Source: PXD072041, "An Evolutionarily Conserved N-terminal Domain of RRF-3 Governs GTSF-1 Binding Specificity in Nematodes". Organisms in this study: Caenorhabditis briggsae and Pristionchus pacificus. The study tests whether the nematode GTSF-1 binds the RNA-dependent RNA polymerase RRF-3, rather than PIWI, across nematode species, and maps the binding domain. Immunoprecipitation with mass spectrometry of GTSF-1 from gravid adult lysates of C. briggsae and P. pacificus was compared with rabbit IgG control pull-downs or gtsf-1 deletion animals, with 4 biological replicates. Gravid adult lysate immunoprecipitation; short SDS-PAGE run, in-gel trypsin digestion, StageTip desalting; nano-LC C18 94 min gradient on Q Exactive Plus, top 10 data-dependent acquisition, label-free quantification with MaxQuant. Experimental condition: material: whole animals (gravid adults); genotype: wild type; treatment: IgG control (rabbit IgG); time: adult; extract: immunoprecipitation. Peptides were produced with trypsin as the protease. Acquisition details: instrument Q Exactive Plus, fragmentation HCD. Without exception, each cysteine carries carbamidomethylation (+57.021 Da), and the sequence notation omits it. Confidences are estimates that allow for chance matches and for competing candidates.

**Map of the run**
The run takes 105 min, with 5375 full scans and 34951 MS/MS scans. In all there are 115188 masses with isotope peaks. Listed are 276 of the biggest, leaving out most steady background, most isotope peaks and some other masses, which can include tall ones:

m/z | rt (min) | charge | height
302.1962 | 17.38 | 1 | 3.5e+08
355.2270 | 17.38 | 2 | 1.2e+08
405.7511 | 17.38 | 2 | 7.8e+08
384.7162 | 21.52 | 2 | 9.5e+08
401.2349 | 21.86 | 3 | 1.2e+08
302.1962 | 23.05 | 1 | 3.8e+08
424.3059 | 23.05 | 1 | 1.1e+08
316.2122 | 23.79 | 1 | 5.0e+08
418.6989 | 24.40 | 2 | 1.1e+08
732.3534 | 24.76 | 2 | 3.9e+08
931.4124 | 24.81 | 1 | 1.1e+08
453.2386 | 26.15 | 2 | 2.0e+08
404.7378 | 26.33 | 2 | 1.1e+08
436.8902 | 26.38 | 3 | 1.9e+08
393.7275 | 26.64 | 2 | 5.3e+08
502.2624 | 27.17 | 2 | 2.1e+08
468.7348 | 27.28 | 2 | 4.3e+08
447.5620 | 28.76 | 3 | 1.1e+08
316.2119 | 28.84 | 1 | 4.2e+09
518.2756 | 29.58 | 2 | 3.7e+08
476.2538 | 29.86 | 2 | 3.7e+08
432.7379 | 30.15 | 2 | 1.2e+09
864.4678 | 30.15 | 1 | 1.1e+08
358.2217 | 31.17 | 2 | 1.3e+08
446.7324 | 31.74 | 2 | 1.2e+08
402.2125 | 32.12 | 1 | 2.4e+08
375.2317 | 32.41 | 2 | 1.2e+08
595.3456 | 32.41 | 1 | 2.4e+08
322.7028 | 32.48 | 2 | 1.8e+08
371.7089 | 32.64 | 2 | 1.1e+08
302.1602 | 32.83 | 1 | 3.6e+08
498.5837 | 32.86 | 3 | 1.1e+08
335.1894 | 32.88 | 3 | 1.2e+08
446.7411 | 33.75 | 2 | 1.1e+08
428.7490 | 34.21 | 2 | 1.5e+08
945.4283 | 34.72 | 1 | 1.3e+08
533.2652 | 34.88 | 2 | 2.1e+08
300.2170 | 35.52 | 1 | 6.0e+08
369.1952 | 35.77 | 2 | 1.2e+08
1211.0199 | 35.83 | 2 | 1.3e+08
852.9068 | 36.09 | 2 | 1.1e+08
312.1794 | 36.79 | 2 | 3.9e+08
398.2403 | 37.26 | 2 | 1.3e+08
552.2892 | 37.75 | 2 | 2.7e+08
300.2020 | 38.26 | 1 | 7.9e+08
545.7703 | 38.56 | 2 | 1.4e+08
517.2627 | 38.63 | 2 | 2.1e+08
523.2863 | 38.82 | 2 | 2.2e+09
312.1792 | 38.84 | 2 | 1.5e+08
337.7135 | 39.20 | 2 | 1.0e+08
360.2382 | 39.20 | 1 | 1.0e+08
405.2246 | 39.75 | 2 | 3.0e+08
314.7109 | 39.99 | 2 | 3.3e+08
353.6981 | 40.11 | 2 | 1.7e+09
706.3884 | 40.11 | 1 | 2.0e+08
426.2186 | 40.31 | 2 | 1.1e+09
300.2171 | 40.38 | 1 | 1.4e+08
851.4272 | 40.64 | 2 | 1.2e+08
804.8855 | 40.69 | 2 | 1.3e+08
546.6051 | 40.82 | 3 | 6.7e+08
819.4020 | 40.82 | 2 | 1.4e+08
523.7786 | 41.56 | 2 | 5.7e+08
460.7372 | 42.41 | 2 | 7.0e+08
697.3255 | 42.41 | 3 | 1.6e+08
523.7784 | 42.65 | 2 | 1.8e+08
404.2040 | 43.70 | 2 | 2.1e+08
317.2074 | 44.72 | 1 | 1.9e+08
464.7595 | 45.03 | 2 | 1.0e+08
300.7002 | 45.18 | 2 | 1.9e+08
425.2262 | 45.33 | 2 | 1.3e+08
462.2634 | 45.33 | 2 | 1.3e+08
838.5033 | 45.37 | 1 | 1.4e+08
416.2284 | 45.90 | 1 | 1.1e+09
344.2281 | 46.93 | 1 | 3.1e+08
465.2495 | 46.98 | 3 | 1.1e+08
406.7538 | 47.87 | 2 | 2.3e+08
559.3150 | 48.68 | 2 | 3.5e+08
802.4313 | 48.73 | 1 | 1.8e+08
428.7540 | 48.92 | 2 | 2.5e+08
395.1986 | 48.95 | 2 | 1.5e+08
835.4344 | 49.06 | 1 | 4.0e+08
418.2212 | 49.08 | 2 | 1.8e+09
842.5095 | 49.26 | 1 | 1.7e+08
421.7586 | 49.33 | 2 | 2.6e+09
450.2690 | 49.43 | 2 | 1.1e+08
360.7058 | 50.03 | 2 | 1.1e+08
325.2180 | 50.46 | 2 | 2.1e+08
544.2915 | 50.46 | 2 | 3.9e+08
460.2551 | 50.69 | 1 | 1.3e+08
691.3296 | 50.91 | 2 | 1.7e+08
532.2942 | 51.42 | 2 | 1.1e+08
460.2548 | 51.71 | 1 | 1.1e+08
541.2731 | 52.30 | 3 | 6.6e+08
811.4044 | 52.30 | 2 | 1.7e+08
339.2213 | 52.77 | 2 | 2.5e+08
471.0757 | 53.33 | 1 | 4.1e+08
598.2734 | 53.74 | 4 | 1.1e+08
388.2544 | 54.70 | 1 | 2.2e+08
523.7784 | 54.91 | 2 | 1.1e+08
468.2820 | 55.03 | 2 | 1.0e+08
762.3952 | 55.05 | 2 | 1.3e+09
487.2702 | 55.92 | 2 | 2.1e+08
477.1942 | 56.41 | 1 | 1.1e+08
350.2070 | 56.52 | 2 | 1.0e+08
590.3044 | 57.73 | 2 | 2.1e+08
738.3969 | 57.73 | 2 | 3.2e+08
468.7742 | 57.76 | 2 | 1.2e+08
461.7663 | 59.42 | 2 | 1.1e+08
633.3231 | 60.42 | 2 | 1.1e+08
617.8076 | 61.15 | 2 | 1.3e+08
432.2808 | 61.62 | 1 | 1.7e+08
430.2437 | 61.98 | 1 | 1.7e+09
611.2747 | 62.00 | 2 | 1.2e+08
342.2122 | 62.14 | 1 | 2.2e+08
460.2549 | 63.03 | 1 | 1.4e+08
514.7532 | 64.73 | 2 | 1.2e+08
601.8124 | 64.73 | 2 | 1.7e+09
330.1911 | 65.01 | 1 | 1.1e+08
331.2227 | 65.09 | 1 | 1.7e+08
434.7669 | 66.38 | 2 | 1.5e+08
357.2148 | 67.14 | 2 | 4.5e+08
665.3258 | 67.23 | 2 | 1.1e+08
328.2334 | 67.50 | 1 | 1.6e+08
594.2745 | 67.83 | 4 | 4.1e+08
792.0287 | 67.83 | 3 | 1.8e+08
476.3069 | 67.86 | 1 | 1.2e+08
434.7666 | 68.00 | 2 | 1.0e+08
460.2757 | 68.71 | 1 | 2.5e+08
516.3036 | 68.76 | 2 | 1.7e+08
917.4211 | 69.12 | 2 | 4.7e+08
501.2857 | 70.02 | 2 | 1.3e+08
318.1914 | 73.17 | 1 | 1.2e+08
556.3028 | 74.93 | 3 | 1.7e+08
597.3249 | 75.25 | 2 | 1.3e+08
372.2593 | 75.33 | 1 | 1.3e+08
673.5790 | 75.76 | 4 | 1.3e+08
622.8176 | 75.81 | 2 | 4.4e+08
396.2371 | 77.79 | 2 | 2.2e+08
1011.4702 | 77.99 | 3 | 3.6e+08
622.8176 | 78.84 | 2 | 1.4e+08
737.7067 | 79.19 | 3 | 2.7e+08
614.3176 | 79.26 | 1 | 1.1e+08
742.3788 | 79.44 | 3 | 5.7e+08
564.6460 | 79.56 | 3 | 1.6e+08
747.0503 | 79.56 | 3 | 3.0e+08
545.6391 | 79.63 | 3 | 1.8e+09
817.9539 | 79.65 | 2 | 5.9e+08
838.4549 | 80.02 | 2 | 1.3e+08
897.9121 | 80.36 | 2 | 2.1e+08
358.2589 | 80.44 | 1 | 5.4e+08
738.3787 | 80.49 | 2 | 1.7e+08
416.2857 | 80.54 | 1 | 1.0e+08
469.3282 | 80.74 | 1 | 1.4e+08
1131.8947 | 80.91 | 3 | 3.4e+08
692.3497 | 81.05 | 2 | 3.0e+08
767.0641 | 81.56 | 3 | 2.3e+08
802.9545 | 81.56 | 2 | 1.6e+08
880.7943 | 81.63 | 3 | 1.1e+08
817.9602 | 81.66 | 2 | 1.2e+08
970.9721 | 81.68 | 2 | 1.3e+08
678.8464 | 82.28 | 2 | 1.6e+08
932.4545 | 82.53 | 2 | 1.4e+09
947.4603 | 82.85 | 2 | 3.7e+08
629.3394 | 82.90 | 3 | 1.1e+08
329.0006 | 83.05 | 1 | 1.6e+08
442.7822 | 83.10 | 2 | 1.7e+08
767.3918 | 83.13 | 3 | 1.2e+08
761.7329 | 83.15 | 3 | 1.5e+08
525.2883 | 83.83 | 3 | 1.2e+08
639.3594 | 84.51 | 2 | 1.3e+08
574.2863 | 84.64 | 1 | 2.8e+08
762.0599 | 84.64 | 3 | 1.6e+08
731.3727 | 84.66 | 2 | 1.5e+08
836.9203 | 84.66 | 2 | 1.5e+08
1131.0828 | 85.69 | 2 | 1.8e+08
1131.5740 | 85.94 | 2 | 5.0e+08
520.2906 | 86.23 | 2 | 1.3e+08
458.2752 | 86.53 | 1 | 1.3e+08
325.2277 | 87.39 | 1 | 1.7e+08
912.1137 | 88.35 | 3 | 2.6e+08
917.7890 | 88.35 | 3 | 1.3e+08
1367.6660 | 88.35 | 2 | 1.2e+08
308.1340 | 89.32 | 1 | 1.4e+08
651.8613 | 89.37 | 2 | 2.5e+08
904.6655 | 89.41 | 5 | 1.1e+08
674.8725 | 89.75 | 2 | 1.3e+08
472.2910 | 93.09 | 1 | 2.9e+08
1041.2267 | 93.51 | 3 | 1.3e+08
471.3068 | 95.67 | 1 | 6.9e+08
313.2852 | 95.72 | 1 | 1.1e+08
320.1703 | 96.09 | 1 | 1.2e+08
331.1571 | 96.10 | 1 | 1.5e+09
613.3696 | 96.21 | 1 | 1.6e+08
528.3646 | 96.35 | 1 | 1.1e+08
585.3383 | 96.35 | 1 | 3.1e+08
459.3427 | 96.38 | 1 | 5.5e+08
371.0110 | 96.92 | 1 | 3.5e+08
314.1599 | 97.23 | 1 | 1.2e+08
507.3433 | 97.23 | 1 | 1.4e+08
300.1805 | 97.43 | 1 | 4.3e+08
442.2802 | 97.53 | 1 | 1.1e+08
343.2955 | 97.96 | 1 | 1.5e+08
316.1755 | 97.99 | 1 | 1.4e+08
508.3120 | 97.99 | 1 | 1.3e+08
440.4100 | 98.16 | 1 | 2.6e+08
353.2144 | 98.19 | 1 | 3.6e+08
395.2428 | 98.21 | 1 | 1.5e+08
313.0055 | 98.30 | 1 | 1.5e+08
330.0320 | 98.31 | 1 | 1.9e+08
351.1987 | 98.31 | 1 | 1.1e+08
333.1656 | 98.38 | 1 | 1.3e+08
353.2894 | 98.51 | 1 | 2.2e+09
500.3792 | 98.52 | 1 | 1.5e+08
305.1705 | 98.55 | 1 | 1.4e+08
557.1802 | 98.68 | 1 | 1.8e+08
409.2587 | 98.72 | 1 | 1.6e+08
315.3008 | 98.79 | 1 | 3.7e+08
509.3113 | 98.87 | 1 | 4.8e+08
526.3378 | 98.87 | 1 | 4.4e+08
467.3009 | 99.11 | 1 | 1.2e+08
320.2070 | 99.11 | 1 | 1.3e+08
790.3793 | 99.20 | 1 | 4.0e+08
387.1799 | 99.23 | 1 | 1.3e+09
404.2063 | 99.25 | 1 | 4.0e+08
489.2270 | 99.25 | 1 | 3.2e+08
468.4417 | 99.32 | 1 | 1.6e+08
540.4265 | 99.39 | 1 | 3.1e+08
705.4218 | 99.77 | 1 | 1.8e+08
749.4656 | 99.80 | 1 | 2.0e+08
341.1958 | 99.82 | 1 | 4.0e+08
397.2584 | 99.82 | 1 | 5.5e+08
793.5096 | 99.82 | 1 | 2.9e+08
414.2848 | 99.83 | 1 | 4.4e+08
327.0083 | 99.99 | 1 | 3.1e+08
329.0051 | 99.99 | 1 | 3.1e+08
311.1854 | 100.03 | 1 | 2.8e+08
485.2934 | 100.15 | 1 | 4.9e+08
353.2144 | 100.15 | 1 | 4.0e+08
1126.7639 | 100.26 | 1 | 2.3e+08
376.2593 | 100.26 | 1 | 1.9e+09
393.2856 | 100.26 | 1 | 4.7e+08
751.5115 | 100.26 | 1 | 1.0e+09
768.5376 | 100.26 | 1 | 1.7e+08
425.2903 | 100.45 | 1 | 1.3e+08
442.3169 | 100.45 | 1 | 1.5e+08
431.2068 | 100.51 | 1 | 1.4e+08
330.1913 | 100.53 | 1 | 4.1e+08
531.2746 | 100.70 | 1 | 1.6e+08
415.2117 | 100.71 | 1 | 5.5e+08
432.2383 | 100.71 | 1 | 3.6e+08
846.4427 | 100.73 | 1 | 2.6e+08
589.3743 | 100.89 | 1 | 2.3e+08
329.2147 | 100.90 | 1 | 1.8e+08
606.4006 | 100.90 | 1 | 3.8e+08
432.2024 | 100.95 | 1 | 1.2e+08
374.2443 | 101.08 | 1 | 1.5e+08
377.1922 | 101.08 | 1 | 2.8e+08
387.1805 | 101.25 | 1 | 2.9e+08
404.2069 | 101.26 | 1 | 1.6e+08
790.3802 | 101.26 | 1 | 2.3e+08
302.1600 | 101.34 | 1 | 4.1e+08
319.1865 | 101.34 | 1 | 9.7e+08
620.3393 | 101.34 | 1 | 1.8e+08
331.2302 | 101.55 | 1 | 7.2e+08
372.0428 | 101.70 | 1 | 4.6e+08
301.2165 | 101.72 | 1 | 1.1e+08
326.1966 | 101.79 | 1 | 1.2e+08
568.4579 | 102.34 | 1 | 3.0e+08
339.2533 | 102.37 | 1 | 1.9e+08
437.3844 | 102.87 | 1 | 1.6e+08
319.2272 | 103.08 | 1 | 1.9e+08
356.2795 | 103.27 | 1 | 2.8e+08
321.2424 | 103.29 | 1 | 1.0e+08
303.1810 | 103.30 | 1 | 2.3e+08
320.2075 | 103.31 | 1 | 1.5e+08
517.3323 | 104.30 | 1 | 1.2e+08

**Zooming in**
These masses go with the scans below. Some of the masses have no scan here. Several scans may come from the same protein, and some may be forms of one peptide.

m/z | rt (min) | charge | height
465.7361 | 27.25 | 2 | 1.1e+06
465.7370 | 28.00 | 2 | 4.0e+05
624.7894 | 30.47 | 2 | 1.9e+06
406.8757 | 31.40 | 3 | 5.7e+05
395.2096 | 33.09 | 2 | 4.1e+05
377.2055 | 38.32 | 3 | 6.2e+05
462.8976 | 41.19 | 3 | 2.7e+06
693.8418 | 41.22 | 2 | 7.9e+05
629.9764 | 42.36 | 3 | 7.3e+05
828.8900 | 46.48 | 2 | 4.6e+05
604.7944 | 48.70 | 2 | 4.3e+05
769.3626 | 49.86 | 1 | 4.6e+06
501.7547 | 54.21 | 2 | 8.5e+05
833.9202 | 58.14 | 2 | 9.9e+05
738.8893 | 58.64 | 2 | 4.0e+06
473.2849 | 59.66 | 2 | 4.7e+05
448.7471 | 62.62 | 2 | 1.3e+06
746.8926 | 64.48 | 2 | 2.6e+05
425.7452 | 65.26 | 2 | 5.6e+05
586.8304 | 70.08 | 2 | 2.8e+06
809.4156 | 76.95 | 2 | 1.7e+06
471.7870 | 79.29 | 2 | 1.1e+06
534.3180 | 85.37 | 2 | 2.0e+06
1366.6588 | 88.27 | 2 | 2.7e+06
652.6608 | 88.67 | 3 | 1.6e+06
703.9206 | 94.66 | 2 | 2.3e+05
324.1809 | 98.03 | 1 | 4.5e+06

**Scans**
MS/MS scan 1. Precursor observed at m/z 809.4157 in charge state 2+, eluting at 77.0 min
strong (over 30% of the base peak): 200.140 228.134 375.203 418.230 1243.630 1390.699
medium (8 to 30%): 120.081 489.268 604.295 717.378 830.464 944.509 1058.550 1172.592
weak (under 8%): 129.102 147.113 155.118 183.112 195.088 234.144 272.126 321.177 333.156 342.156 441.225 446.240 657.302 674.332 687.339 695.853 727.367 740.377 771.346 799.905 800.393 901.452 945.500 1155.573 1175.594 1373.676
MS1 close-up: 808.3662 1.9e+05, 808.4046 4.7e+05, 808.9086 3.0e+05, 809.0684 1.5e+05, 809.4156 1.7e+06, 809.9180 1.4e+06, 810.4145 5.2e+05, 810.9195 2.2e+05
Peak assignments: 147.11 -> y1 +K; 234.14 -> y2 +S; 321.18 -> y3 +S; 418.23 -> y4 +P; 489.27 -> y5 +A; 604.30 -> y6 +D; 717.38 -> y7 +I; 830.46 -> y8 +I; 944.51 -> y9 +N; 1058.55 -> y10 +N; 1172.59 -> y11 +N; 1243.63 -> y12 +A; 1390.70 -> y13 +F; 695.85 -> y13 2+; 228.13 -> b2 +NI; 375.20 -> b3 +F; 446.24 -> b4 +A; 674.33 -> b6 +NN; 901.45 -> b8 +NI; 129.10 -> y1-H2O; 1155.57 -> y11-NH3; 1373.68 -> y13-NH3; 687.34 -> y13-NH3 2+; 657.30 -> b6-NH3; 771.35 -> b7-NH3; 200.14 -> a2; 272.13 -> internal PSS; 333.16 -> internal FAN; 120.08 -> immonium F
Best candidate: NIFANNNIIDAPSSK
Chance of being right: 99%

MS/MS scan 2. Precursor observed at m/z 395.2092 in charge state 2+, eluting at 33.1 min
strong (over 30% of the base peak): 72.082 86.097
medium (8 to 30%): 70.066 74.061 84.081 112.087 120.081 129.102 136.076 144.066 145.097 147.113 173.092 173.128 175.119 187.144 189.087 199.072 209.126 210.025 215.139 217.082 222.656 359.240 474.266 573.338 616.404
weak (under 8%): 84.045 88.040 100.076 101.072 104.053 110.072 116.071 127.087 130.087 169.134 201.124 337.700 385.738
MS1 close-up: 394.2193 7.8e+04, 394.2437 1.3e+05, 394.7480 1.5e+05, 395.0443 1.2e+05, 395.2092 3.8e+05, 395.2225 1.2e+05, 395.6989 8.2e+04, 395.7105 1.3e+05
Peak assignments: 175.12 -> y1 +R; 359.24 -> y3 +AI; 474.27 -> y4 +D; 573.34 -> y5 +V; 337.70 -> y6 2+ +T; 217.08 -> b2 +DT; 199.07 -> b2-H2O; 88.04 -> a1; 189.09 -> a2; 173.13 -> internal TV-CO; 201.12 -> internal TV; 72.08 -> immonium V; 74.06 -> immonium T; 86.10 -> immonium L/I; 112.09 -> immonium R-NH3
Best candidate: DTVDAIR
Chance of being right: 85%

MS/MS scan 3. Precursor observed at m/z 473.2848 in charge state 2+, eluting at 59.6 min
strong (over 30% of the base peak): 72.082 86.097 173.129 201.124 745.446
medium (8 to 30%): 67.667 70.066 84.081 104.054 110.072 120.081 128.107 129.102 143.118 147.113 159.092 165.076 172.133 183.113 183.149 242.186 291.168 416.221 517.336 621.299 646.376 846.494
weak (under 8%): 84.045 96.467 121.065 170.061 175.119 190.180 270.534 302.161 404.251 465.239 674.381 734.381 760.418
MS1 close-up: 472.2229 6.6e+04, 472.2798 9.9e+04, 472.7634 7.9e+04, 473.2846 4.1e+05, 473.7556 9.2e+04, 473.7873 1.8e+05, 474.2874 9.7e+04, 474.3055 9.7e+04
Peak assignments: 147.11 -> y1 +K; 291.17 -> y3 +GS; 404.25 -> y4 +I; 517.34 -> y5 +L; 646.38 -> y6 +E; 745.45 -> y7 +V; 846.49 -> y8 +T; 201.12 -> b2 +VT; 129.10 -> y1-H2O; 183.11 -> b2-H2O; 173.13 -> a2; 72.08 -> immonium V; 84.05 -> immonium E-H2O; 84.08 -> immonium K-NH3; 86.10 -> immonium L/I
Best candidate: VTVELIGSK
Chance of being right: 99%

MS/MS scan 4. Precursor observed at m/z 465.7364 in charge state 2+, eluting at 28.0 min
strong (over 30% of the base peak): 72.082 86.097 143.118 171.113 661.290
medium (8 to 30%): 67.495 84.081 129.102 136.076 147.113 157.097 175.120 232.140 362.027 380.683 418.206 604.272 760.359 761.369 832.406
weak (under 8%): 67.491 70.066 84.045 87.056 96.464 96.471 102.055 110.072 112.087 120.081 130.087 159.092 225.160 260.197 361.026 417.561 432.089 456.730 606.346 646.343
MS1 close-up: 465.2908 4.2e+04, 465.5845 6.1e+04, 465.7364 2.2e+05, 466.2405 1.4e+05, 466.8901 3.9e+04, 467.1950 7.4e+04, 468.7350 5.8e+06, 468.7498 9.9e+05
Peak assignments: 175.12 -> y1 +R; 232.14 -> y2 +G; 418.21 -> y4 +AN[Deamidated]; 604.27 -> y6 +GE; 661.29 -> y7 +G; 760.36 -> y8 +V; 380.68 -> y8 2+; 171.11 -> b2 +GI; 143.12 -> a2; 456.73 -> precursor-H2O 2+; 129.10 -> internal VG-CO; 157.10 -> internal VG; 72.08 -> immonium V; 84.05 -> immonium E-H2O; 86.10 -> immonium L/I; 102.06 -> immonium E; 112.09 -> immonium R-NH3
Best candidate: GIVGGEAN[Deamidated]GR
Chance of being right: 98%

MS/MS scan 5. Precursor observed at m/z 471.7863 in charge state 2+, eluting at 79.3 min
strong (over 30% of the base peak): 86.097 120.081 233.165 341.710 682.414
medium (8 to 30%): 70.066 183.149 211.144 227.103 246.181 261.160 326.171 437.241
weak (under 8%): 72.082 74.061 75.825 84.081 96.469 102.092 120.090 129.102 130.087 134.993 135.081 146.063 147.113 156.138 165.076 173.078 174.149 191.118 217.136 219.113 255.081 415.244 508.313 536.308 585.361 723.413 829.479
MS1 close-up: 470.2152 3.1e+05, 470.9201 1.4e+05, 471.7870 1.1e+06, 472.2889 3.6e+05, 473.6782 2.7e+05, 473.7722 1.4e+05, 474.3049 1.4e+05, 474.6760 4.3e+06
Peak assignments: 147.11 -> y1 +K; 246.18 -> y2 +V; 585.36 -> y5 +LPE; 682.41 -> y6 +P; 341.71 -> y6 2+; 829.48 -> y7 +F; 415.24 -> y7 2+; 261.16 -> b2 +IF; 129.10 -> y1-H2O; 130.09 -> y1-NH3; 233.17 -> a2; 183.15 -> internal PL-CO; 211.14 -> internal PL; 227.10 -> internal PE; 326.17 -> internal PEV; 437.24 -> internal PLPE; 536.31 -> internal PLPEV; 70.07 -> immonium P; 72.08 -> immonium V; 84.08 -> immonium K-NH3; 86.10 -> immonium L/I; 120.08 -> immonium F
Best candidate: IFPLPEVK
Chance of being right: 95%

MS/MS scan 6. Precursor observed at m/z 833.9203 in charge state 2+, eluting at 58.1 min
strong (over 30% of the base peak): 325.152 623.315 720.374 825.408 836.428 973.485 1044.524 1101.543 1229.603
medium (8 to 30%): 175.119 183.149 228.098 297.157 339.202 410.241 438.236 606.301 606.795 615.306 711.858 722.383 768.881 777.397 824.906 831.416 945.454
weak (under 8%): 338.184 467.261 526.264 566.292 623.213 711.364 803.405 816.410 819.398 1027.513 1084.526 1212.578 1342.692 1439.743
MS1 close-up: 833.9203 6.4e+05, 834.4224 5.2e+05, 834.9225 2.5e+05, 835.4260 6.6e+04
Peak assignments: 175.12 -> y1 +R; 338.18 -> y2 +Y; 526.26 -> y4 +TS; 623.32 -> y5 +P; 722.38 -> y6 +V; 836.43 -> y7 +N; 973.49 -> y8 +H; 1101.54 -> y9 +Q; 1229.60 -> y10 +Q; 615.31 -> y10 2+; 1342.69 -> y11 +I; 1439.74 -> y12 +P; 720.37 -> y12 2+; 777.40 -> y13 2+ +N; 228.10 -> b2 +[Acetyl]-AN; 325.15 -> b3 +P; 438.24 -> b4 +I; 566.29 -> b5 +Q; 831.42 -> b7 +QH; 945.45 -> b8 +N; 1044.52 -> b9 +V; 819.40 -> y7-NH3; 1084.53 -> y9-NH3; 1212.58 -> y10-NH3; 606.30 -> y10-H2O 2+; 606.80 -> y10-NH3 2+; 711.36 -> y12-H2O 2+; 711.86 -> y12-NH3 2+; 768.88 -> y13-NH3 2+; 297.16 -> a3; 410.24 -> a4; 824.91 -> precursor-H2O 2+; 825.41 -> precursor-NH3 2+; 339.20 -> internal PIQ; 467.26 -> internal PIQQ
Best candidate: [Acetyl]-ANPIQQHNVPTSYR
Chance of being right: 99%

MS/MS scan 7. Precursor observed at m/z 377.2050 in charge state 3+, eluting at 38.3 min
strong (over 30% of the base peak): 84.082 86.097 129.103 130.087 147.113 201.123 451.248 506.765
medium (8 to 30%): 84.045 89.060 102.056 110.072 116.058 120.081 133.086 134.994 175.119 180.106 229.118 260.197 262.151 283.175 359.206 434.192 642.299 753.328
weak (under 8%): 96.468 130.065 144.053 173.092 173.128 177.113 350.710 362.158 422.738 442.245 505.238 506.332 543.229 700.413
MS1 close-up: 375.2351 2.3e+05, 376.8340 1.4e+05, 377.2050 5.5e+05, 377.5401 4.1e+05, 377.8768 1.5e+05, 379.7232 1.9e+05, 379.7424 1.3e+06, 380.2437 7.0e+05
Peak assignments: 147.11 -> y1 +K; 260.20 -> y2 +I; 506.33 -> y4 +FV; 700.41 -> y6 +GH; 350.71 -> y6 2+; 422.74 -> y8 2+ +GS; 451.25 -> y9 2+ +G; 229.12 -> b2 +VE; 129.10 -> y1-H2O; 130.09 -> y1-NH3; 442.25 -> y9-H2O 2+; 506.77 -> y10-H2O 2+; 753.33 -> b8-H2O; 201.12 -> a2; 84.05 -> immonium E-H2O; 84.08 -> immonium K-NH3; 86.10 -> immonium L/I; 102.06 -> immonium E; 110.07 -> immonium H; 120.08 -> immonium F
Best candidate: VEGGSGHFVIK
Chance of being right: 99%

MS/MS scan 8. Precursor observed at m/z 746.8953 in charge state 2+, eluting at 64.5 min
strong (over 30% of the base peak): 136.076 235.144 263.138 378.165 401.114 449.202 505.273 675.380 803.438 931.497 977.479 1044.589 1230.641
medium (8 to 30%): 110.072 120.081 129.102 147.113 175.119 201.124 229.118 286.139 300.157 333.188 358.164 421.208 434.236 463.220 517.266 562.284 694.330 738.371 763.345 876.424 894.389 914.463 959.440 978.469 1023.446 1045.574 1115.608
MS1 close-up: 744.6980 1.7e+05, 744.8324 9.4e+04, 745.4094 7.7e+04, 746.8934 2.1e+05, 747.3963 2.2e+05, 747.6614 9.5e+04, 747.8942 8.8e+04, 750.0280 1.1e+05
Peak assignments: 175.12 -> y1 +R; 333.19 -> y3 +SA; 434.24 -> y4 +T; 505.27 -> y5 +A; 675.38 -> y7 +GI; 803.44 -> y8 +Q; 931.50 -> y9 +Q; 1044.59 -> y10 +L; 1115.61 -> y11 +A; 1230.64 -> y12 +D; 263.14 -> b2 +YV; 378.17 -> b3 +D; 449.20 -> b4 +A; 562.28 -> b5 +L; 914.46 -> y9-NH3; 235.14 -> a2; 421.21 -> a4; 738.37 -> precursor-NH3 2+; 286.14 -> internal VDA; 300.16 -> internal DAL; 136.08 -> immonium Y
Best candidate: YVDALQQGIATSAR
Chance of being right: 99%

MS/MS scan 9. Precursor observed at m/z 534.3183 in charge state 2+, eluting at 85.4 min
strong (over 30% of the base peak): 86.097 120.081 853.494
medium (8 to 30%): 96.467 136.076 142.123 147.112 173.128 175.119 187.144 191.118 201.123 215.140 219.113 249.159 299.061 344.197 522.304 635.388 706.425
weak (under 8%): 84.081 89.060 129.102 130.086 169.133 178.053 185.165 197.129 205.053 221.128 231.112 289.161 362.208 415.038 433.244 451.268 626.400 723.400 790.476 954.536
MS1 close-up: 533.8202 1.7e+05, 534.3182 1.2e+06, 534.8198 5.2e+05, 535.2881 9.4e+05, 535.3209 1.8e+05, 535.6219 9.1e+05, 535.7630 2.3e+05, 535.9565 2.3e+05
Peak assignments: 175.12 -> y1 +R; 451.27 -> y3 +YL; 522.30 -> y4 +A; 635.39 -> y5 +I; 706.43 -> y6 +A; 853.49 -> y7 +F; 954.54 -> y8 +T; 215.14 -> b2 +LT; 362.21 -> b3 +F; 433.24 -> b4 +A; 197.13 -> b2-H2O; 344.20 -> b3-H2O; 187.14 -> a2; 191.12 -> internal FA-CO; 219.11 -> internal FA; 86.10 -> immonium L/I; 120.08 -> immonium F; 136.08 -> immonium Y
Best candidate: LTFAIAYLR
Chance of being right: 99%

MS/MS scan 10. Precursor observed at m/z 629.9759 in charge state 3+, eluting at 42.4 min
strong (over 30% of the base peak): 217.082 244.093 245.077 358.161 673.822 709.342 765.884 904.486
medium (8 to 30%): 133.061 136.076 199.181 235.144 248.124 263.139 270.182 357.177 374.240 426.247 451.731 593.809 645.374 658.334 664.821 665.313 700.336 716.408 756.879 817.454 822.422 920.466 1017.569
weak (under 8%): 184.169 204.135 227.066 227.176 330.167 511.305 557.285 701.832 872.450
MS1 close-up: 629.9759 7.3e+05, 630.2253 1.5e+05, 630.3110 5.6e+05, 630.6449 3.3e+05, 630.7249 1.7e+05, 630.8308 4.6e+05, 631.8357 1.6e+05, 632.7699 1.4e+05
Peak assignments: 204.14 -> y2 +GK; 374.24 -> y4 +GI; 511.31 -> y5 +H; 872.45 -> y8 +SHH; 593.81 -> y12 2+; 673.82 -> y13 2+ +C; 709.34 -> y14 2+ +A; 765.88 -> y15 2+ +I; 822.42 -> y16 2+ +I; 245.08 -> b2 +DE; 358.16 -> b3 +I; 664.82 -> y13-H2O 2+; 665.31 -> y13-NH3 2+; 700.34 -> y14-H2O 2+; 756.88 -> y15-H2O 2+; 227.07 -> b2-H2O; 217.08 -> a2; 330.17 -> a3; 199.18 -> internal II-CO; 227.18 -> internal II
Best candidate: DEIIACGGSISHHHGIGK
Chance of being right: 99%
Probable second peptide in the scan: DQLSTAQTAAVR, charge 2, m/z 630.83; its peaks: 244.09 -> b2; 357.18 -> b3; 716.41 -> y7; 817.45 -> y8; 904.49 -> y9; 1017.57 -> y10

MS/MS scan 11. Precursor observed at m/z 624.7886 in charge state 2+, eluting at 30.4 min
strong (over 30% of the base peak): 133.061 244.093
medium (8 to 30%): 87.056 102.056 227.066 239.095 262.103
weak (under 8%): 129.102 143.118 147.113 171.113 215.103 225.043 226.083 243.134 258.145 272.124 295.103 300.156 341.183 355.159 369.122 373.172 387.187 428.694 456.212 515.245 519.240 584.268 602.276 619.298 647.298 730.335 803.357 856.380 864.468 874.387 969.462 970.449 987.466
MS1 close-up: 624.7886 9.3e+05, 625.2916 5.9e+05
Peak assignments: 133.06 -> y1 +N; 262.10 -> y2 +E; 519.24 -> y5 +SGI; 647.30 -> y6 +Q; 215.10 -> b2 +VD; 272.12 -> b3 +G; 373.17 -> b4 +T; 602.28 -> b6 +TQ; 730.34 -> b7 +Q; 874.39 -> b9 +SG; 987.47 -> b10 +I; 244.09 -> y2-H2O; 355.16 -> b4-H2O; 456.21 -> b5-H2O; 584.27 -> b6-H2O; 856.38 -> b9-H2O; 969.46 -> b10-H2O; 970.45 -> b10-NH3; 143.12 -> internal GI-CO; 171.11 -> internal GI; 243.13 -> internal IE; 258.15 -> internal SGI; 300.16 -> internal GIE; 387.19 -> internal SGIE; 87.06 -> immonium N; 102.06 -> immonium E
Best candidate: VDGTTQQSGIEN
Chance of being right: 99%

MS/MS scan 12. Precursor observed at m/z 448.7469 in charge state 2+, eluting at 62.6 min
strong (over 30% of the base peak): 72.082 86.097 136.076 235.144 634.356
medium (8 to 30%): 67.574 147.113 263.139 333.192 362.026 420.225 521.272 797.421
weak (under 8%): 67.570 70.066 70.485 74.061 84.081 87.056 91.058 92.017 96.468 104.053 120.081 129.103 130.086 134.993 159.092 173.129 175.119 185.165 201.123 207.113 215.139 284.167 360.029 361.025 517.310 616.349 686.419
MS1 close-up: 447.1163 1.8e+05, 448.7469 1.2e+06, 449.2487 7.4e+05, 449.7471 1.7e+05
Peak assignments: 147.11 -> y1 +K; 333.19 -> y2 +W; 420.23 -> y3 +S; 521.27 -> y4 +T; 634.36 -> y5 +L; 797.42 -> y6 +Y; 263.14 -> b2 +VY; 129.10 -> y1-H2O; 130.09 -> y1-NH3; 616.35 -> y5-H2O; 235.14 -> a2; 215.14 -> internal LT; 72.08 -> immonium V; 74.06 -> immonium T; 84.08 -> immonium K-NH3; 86.10 -> immonium L/I; 136.08 -> immonium Y; 159.09 -> immonium W
Best candidate: VYLTSWK
Chance of being right: 99%

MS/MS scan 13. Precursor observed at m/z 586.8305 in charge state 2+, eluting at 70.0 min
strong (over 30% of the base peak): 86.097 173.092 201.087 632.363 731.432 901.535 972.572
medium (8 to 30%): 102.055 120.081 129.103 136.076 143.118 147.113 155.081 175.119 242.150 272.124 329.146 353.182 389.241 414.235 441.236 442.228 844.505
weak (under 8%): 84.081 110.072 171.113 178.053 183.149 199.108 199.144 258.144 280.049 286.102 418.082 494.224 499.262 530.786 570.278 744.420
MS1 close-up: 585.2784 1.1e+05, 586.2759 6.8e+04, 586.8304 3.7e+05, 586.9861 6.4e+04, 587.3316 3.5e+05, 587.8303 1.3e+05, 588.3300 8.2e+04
Peak assignments: 147.11 -> y1 +K; 389.24 -> y3 +LE; 632.36 -> y6 +GSV; 731.43 -> y7 +V; 901.54 -> y9 +GI; 972.57 -> y10 +A; 201.09 -> b2 +AE; 272.12 -> b3 +A; 329.15 -> b4 +G; 442.23 -> b5 +I; 129.10 -> y1-H2O; 258.14 -> y2-H2O; 173.09 -> a2; 414.24 -> a5; 143.12 -> internal GI-CO; 171.11 -> internal GI; 242.15 -> internal AGI; 84.08 -> immonium K-NH3; 86.10 -> immonium L/I; 102.06 -> immonium E
Best candidate: AEAGIVGSVLEK
Chance of being right: 99%

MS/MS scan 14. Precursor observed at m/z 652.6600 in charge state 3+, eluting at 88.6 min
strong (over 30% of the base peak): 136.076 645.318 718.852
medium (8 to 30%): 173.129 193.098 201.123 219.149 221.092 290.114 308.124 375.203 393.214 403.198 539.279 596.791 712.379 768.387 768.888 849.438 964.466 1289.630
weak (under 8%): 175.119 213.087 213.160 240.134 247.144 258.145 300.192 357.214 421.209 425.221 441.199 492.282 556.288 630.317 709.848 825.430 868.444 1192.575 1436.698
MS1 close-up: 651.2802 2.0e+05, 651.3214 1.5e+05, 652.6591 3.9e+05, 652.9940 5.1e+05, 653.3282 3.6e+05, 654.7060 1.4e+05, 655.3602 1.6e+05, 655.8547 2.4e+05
Peak assignments: 175.12 -> y1 +R; 556.29 -> y4 +SFF; 712.38 -> y6 +GV; 849.44 -> y7 +H; 425.22 -> y7 2+; 964.47 -> y8 +D; 539.28 -> y9 2+ +I; 1192.58 -> y10 +D; 596.79 -> y10 2+; 1289.63 -> y11 +P; 645.32 -> y11 2+; 1436.70 -> y12 +F; 718.85 -> y12 2+; 768.39 -> y13 2+ +V; 868.44 -> y15 2+ +SL; 221.09 -> b2 +YG; 308.12 -> b3 +S; 421.21 -> b4 +L; 709.85 -> y12-H2O 2+; 290.11 -> b3-H2O; 403.20 -> b4-H2O; 193.10 -> a2; 393.21 -> a4; 173.13 -> internal SL-CO; 201.12 -> internal SL; 213.09 -> internal PD; 213.16 -> internal LV; 219.15 -> internal VF-CO; 240.13 -> internal GSL-H2O; 247.14 -> internal VF; 258.15 -> internal GSL; 300.19 -> internal SLV; 357.21 -> internal GSLV; 441.20 -> internal PDID; 136.08 -> immonium Y; 768.89 -> y13 2+ 13C
Best candidate: YGSLVFPDIDHGVSFFR
Chance of being right: 99%

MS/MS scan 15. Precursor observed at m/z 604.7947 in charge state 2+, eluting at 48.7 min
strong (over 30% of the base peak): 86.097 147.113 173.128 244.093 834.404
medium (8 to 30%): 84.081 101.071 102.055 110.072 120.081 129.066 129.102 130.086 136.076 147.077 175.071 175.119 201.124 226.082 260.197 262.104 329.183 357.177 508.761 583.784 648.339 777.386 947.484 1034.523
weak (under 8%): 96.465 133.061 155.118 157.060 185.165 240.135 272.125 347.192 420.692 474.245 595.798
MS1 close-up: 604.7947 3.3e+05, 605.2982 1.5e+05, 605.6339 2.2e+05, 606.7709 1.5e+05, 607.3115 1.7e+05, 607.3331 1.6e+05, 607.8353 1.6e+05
Peak assignments: 147.11 -> y1 +K; 260.20 -> y2 +I; 648.34 -> y5 +ECV; 777.39 -> y6 +E; 834.40 -> y7 +G; 947.48 -> y8 +L; 474.25 -> y8 2+; 1034.52 -> y9 +S; 175.07 -> b2 +SS; 262.10 -> b3 +S; 129.10 -> y1-H2O; 130.09 -> y1-NH3; 508.76 -> y9-H2O 2+; 157.06 -> b2-H2O; 244.09 -> b3-H2O; 357.18 -> b4-H2O; 147.08 -> a2; 173.13 -> internal SL-CO; 201.12 -> internal SL; 84.08 -> immonium K-NH3; 86.10 -> immonium L/I; 102.06 -> immonium E
Best candidate: SSSLGEECVIK
Chance of being right: 99%

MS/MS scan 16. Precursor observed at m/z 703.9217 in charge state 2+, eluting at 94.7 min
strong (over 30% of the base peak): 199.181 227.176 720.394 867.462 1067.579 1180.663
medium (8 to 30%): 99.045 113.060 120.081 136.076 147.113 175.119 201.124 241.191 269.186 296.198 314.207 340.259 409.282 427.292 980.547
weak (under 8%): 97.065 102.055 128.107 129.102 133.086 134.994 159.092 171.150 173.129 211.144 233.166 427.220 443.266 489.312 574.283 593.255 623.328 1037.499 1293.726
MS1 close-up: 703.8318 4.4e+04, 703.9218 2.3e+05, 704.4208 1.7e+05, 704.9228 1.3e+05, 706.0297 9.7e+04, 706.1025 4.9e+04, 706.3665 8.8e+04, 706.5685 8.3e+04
Peak assignments: 147.11 -> y1 +K; 720.39 -> y6; 867.46 -> y7 +F; 980.55 -> y8 +I; 1067.58 -> y9 +S; 1180.66 -> y10 +L; 227.18 -> b2 +IL; 340.26 -> b3 +L; 427.29 -> b4 +S; 129.10 -> y1-H2O; 409.28 -> b4-H2O; 199.18 -> a2; 173.13 -> internal LS-CO; 201.12 -> internal LS; 296.20 -> internal LLS-H2O; 314.21 -> internal LLS; 427.22 -> internal PSEI; 102.06 -> immonium E; 120.08 -> immonium F
Best candidate: ILLSIFPSEIFK
Chance of being right: 99%

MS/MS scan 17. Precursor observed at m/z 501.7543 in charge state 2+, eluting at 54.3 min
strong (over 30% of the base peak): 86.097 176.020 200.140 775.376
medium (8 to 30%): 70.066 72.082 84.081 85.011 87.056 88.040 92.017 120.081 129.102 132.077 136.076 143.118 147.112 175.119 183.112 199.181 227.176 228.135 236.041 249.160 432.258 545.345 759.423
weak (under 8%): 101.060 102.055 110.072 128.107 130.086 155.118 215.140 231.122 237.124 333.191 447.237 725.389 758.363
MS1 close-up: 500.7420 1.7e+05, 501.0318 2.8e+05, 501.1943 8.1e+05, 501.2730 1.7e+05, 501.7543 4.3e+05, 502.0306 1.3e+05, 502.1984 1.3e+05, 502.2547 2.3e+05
Peak assignments: 147.11 -> y1 +K; 333.19 -> y2 +W; 447.24 -> y3 +N; 775.38 -> y7; 228.14 -> b2 +NL; 129.10 -> y1-H2O; 130.09 -> y1-NH3; 87.06 -> a1; 200.14 -> a2; 72.08 -> immonium V; 84.08 -> immonium K-NH3; 86.10 -> immonium L/I; 88.04 -> immonium D
Best candidate: NLGGDVNWK
Chance of being right: 98%

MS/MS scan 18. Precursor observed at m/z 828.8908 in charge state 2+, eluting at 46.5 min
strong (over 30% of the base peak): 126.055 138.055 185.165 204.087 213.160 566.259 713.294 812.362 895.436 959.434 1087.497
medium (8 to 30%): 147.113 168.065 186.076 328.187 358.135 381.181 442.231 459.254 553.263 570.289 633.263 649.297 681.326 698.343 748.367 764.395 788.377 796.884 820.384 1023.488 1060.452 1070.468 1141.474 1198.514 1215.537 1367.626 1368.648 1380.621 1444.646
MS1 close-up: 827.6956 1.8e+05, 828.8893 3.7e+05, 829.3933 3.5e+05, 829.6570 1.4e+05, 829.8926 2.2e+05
Peak assignments: 147.11 -> y1 +K; 381.18 -> y3 +SM[Oxidation]; 566.26 -> y5 +GQ; 713.29 -> y6 +M[Oxidation]; 812.36 -> y7 +V; 959.43 -> y8 +F; 1087.50 -> y9 +Q; 1215.54 -> y10 +Q; 213.16 -> b2 +LV; 328.19 -> b3 +D; 442.23 -> b4 +N; 570.29 -> b5 +Q; 698.34 -> b6 +Q; 649.30 -> y6-CH4SO; 748.37 -> y7-CH4SO; 895.44 -> y8-CH4SO; 1023.49 -> y9-CH4SO; 1070.47 -> y9-NH3; 1198.51 -> y10-NH3; 1380.62 -> y12-CH4SO; 553.26 -> b5-NH3; 681.33 -> b6-NH3; 185.17 -> a2; 820.38 -> precursor-NH3 2+; 358.14 -> internal DNQ
Best candidate: LVDNQQFVM[Oxidation]GQSM[Oxidation]K
Chance of being right: 99%

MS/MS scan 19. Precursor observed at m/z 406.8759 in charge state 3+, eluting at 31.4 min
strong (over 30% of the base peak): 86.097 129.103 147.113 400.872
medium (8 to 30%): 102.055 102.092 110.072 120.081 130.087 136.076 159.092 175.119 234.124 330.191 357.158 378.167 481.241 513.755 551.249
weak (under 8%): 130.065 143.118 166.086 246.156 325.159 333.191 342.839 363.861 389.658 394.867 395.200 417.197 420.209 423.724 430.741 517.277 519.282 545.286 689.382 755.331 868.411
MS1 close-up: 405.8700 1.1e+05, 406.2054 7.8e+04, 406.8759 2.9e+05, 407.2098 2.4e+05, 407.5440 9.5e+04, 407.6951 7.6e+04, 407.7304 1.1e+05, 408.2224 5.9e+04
Peak assignments: nothing assigned
Best candidate: not identified

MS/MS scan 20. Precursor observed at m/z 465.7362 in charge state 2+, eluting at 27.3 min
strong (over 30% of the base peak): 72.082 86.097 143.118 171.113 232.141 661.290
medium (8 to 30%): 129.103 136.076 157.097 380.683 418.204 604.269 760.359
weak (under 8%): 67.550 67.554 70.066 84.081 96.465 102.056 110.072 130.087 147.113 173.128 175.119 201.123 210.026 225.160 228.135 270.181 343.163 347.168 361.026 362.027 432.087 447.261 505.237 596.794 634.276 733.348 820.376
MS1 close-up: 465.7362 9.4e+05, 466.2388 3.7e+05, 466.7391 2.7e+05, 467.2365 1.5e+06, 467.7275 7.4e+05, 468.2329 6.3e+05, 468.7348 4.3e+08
The same precursor as scan 4. The peaks in common include that scan's b2, y1, y2, y4, y6, y7, y8 and y8 2+.
Peak assignments: 175.12 -> y1 +R; 232.14 -> y2 +G; 347.17 -> y3 +N[Deamidated]; 418.20 -> y4 +A; 604.27 -> y6 +GE; 661.29 -> y7 +G; 760.36 -> y8 +V; 380.68 -> y8 2+; 171.11 -> b2 +GI; 270.18 -> b3 +V; 143.12 -> a2; 129.10 -> internal VG-CO; 157.10 -> internal VG; 343.16 -> internal VGGE; 72.08 -> immonium V; 86.10 -> immonium L/I; 102.06 -> immonium E
Best candidate: GIVGGEAN[Deamidated]GR
Chance of being right: 99%

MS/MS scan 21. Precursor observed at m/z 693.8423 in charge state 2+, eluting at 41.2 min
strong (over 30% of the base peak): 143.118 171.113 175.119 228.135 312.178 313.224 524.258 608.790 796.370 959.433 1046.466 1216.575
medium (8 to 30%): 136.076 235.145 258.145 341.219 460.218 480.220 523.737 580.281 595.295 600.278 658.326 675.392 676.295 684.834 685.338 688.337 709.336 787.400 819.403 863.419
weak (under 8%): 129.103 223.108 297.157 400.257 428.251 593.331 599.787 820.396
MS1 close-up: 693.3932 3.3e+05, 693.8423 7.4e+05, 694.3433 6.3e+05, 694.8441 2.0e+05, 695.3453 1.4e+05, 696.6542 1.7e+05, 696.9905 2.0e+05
Peak assignments: 175.12 -> y1 +R; 312.18 -> y2 +H; 524.26 -> y4 +PD; 595.30 -> y5 +A; 709.34 -> y6 +N; 796.37 -> y7 +S; 959.43 -> y8 +Y; 480.22 -> y8 2+; 1046.47 -> y9 +S; 523.74 -> y9 2+; 580.28 -> y10 2+ +L; 1216.58 -> y11 +G; 608.79 -> y11 2+; 658.33 -> y12 2+ +V; 171.11 -> b2 +AV; 228.14 -> b3 +G; 341.22 -> b4 +L; 428.25 -> b5 +S; 863.42 -> b9; 599.79 -> y11-H2O 2+; 600.28 -> y11-NH3 2+; 143.12 -> a2; 313.22 -> a4; 400.26 -> a5; 684.83 -> precursor-H2O 2+; 258.15 -> internal GLS; 136.08 -> immonium Y
Best candidate: AVGLSYSNAPDHR
Chance of being right: 99%

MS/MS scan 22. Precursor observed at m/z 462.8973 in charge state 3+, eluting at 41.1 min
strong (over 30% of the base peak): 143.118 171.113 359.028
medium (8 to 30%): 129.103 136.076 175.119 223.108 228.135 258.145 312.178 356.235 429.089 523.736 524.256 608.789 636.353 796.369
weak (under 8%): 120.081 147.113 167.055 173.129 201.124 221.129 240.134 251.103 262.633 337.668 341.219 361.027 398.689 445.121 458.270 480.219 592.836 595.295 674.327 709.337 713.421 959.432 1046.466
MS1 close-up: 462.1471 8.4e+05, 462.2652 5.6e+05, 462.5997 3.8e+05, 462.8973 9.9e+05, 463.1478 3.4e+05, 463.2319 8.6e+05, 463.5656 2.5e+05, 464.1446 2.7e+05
Same neutral mass as scan 21, in a different charge state and at about the same time. The peaks in common include that scan's y5, y6, y7, y8, y8 2+, y9, y9 2+ and y11 2+.
Peak assignments: 175.12 -> y1 +R; 312.18 -> y2 +H; 524.26 -> y4 +PD; 262.63 -> y4 2+; 595.30 -> y5 +A; 709.34 -> y6 +N; 796.37 -> y7 +S; 398.69 -> y7 2+; 959.43 -> y8 +Y; 480.22 -> y8 2+; 1046.47 -> y9 +S; 523.74 -> y9 2+; 608.79 -> y11 2+ +GL; 171.11 -> b2 +AV; 228.14 -> b3 +G; 341.22 -> b4 +L; 143.12 -> a2; 173.13 -> internal LS-CO; 201.12 -> internal LS; 223.11 -> internal SY-CO; 240.13 -> internal GLS-H2O; 251.10 -> internal SY; 258.15 -> internal GLS; 136.08 -> immonium Y
Best candidate: AVGLSYSNAPDHR
Chance of being right: 99%

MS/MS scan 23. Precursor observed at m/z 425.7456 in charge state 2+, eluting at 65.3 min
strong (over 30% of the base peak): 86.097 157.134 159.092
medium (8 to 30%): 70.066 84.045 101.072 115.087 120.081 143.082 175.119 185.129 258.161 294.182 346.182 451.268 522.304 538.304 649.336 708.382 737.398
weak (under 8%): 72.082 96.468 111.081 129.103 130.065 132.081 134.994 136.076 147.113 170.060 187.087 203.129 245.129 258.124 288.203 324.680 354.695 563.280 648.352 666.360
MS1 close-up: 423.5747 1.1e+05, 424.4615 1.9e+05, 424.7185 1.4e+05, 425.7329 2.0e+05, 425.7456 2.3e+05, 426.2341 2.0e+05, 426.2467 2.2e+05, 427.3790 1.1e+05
Peak assignments: 147.11 -> y1 +K; 294.18 -> y2 +F; 538.30 -> y4 +PF; 666.36 -> y5 +Q; 737.40 -> y6 +A; 185.13 -> b2 +LA; 129.10 -> y1-H2O; 649.34 -> y5-NH3; 157.13 -> a2; 245.13 -> internal PF; 70.07 -> immonium P; 84.05 -> immonium Q-NH3; 86.10 -> immonium L/I; 101.07 -> immonium Q; 120.08 -> immonium F
Best candidate: LAQPFFK
Chance of being right: 99%

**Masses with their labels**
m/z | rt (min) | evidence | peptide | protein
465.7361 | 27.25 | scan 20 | GIVGGEAN[Deamidated]GR | Alkylglycerone-phosphate synthase (A0A2A6CE24)
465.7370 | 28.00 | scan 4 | GIVGGEAN[Deamidated]GR | Alkylglycerone-phosphate synthase (A0A2A6CE24)
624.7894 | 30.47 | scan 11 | VDGTTQQSGIEN | -
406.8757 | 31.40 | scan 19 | no label | -
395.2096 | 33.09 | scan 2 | DTVDAIR | Acl-14 (A0A2A6C6A7)
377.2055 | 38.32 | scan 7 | VEGGSGHFVIK | Npp-12 (A0A2A6BMA1)
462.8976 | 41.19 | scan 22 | AVGLSYSNAPDHR | Alkylglycerone-phosphate synthase (A0A2A6CE24)
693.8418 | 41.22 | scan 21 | AVGLSYSNAPDHR | Alkylglycerone-phosphate synthase (A0A2A6CE24)
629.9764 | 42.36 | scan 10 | DEIIACGGSISHHHGIGK | Alkylglycerone-phosphate synthase (A0A2A6CE24)
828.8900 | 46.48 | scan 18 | LVDNQQFVM[Oxidation]GQSM[Oxidation]K | Alkylglycerone-phosphate synthase (A0A2A6CE24)
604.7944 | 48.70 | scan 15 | SSSLGEECVIK | Npp-12 (A0A2A6BMA1)
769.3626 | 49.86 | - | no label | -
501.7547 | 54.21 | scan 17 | NLGGDVNWK | Alkylglycerone-phosphate synthase (A0A2A6CE24)
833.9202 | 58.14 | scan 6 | [Acetyl]-ANPIQQHNVPTSYR | Alkylglycerone-phosphate synthase (A0A2A6CE24)
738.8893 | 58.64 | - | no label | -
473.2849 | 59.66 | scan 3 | VTVELIGSK | Npp-12 (A0A2A6BMA1)
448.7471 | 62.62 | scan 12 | VYLTSWK | Alkylglycerone-phosphate synthase (A0A2A6CE24)
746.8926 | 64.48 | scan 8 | YVDALQQGIATSAR | Adipocyte plasma membrane-associated protein (A0A8R1YDT2)
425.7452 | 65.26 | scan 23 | LAQPFFK | Npp-12 (A0A2A6BMA1)
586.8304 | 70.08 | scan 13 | AEAGIVGSVLEK | Alkylglycerone-phosphate synthase (A0A2A6CE24)
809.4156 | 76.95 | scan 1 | NIFANNNIIDAPSSK | Alkylglycerone-phosphate synthase (A0A2A6CE24)
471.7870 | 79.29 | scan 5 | IFPLPEVK | Alkylglycerone-phosphate synthase (A0A2A6CE24)
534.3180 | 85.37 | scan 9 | LTFAIAYLR | Alkylglycerone-phosphate synthase (A0A2A6CE24)
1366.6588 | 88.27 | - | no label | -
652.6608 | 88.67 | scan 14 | YGSLVFPDIDHGVSFFR | Alkylglycerone-phosphate synthase (A0A2A6CE24)
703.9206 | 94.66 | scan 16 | ILLSIFPSEIFK | Adipocyte plasma membrane-associated protein (A0A8R1YDT2)
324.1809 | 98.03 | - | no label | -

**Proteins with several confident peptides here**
- Scans 1, 4, 5, 6, 9, 10, 12, 13, 14, 17, 18, 20, 21 and 22: 12 peptides of Alkylglycerone-phosphate synthase (WBGene00092463, A0A2A6CE24, Pristionchus pacificus). These scans cover residues 2-15, 33-41, 67-79, 175-186, 278-285, 287-303, 317-330, 347-353, 390-399, 404-412, 501-518 and 547-561 of its 562 residues.
- Scans 3, 7, 15 and 23: 4 peptides of Npp-12 (WBGene00274085, A0A2A6BMA1, Pristionchus pacificus). These scans cover residues 217-223, 605-613, 861-871 and 1694-1704 of its 1858 residues.
- Scans 8 and 16: 2 peptides of Adipocyte plasma membrane-associated protein (WBGene00108104, A0A8R1YDT2, Pristionchus pacificus). These scans cover residues 359-370 and 438-451 of its 454 residues.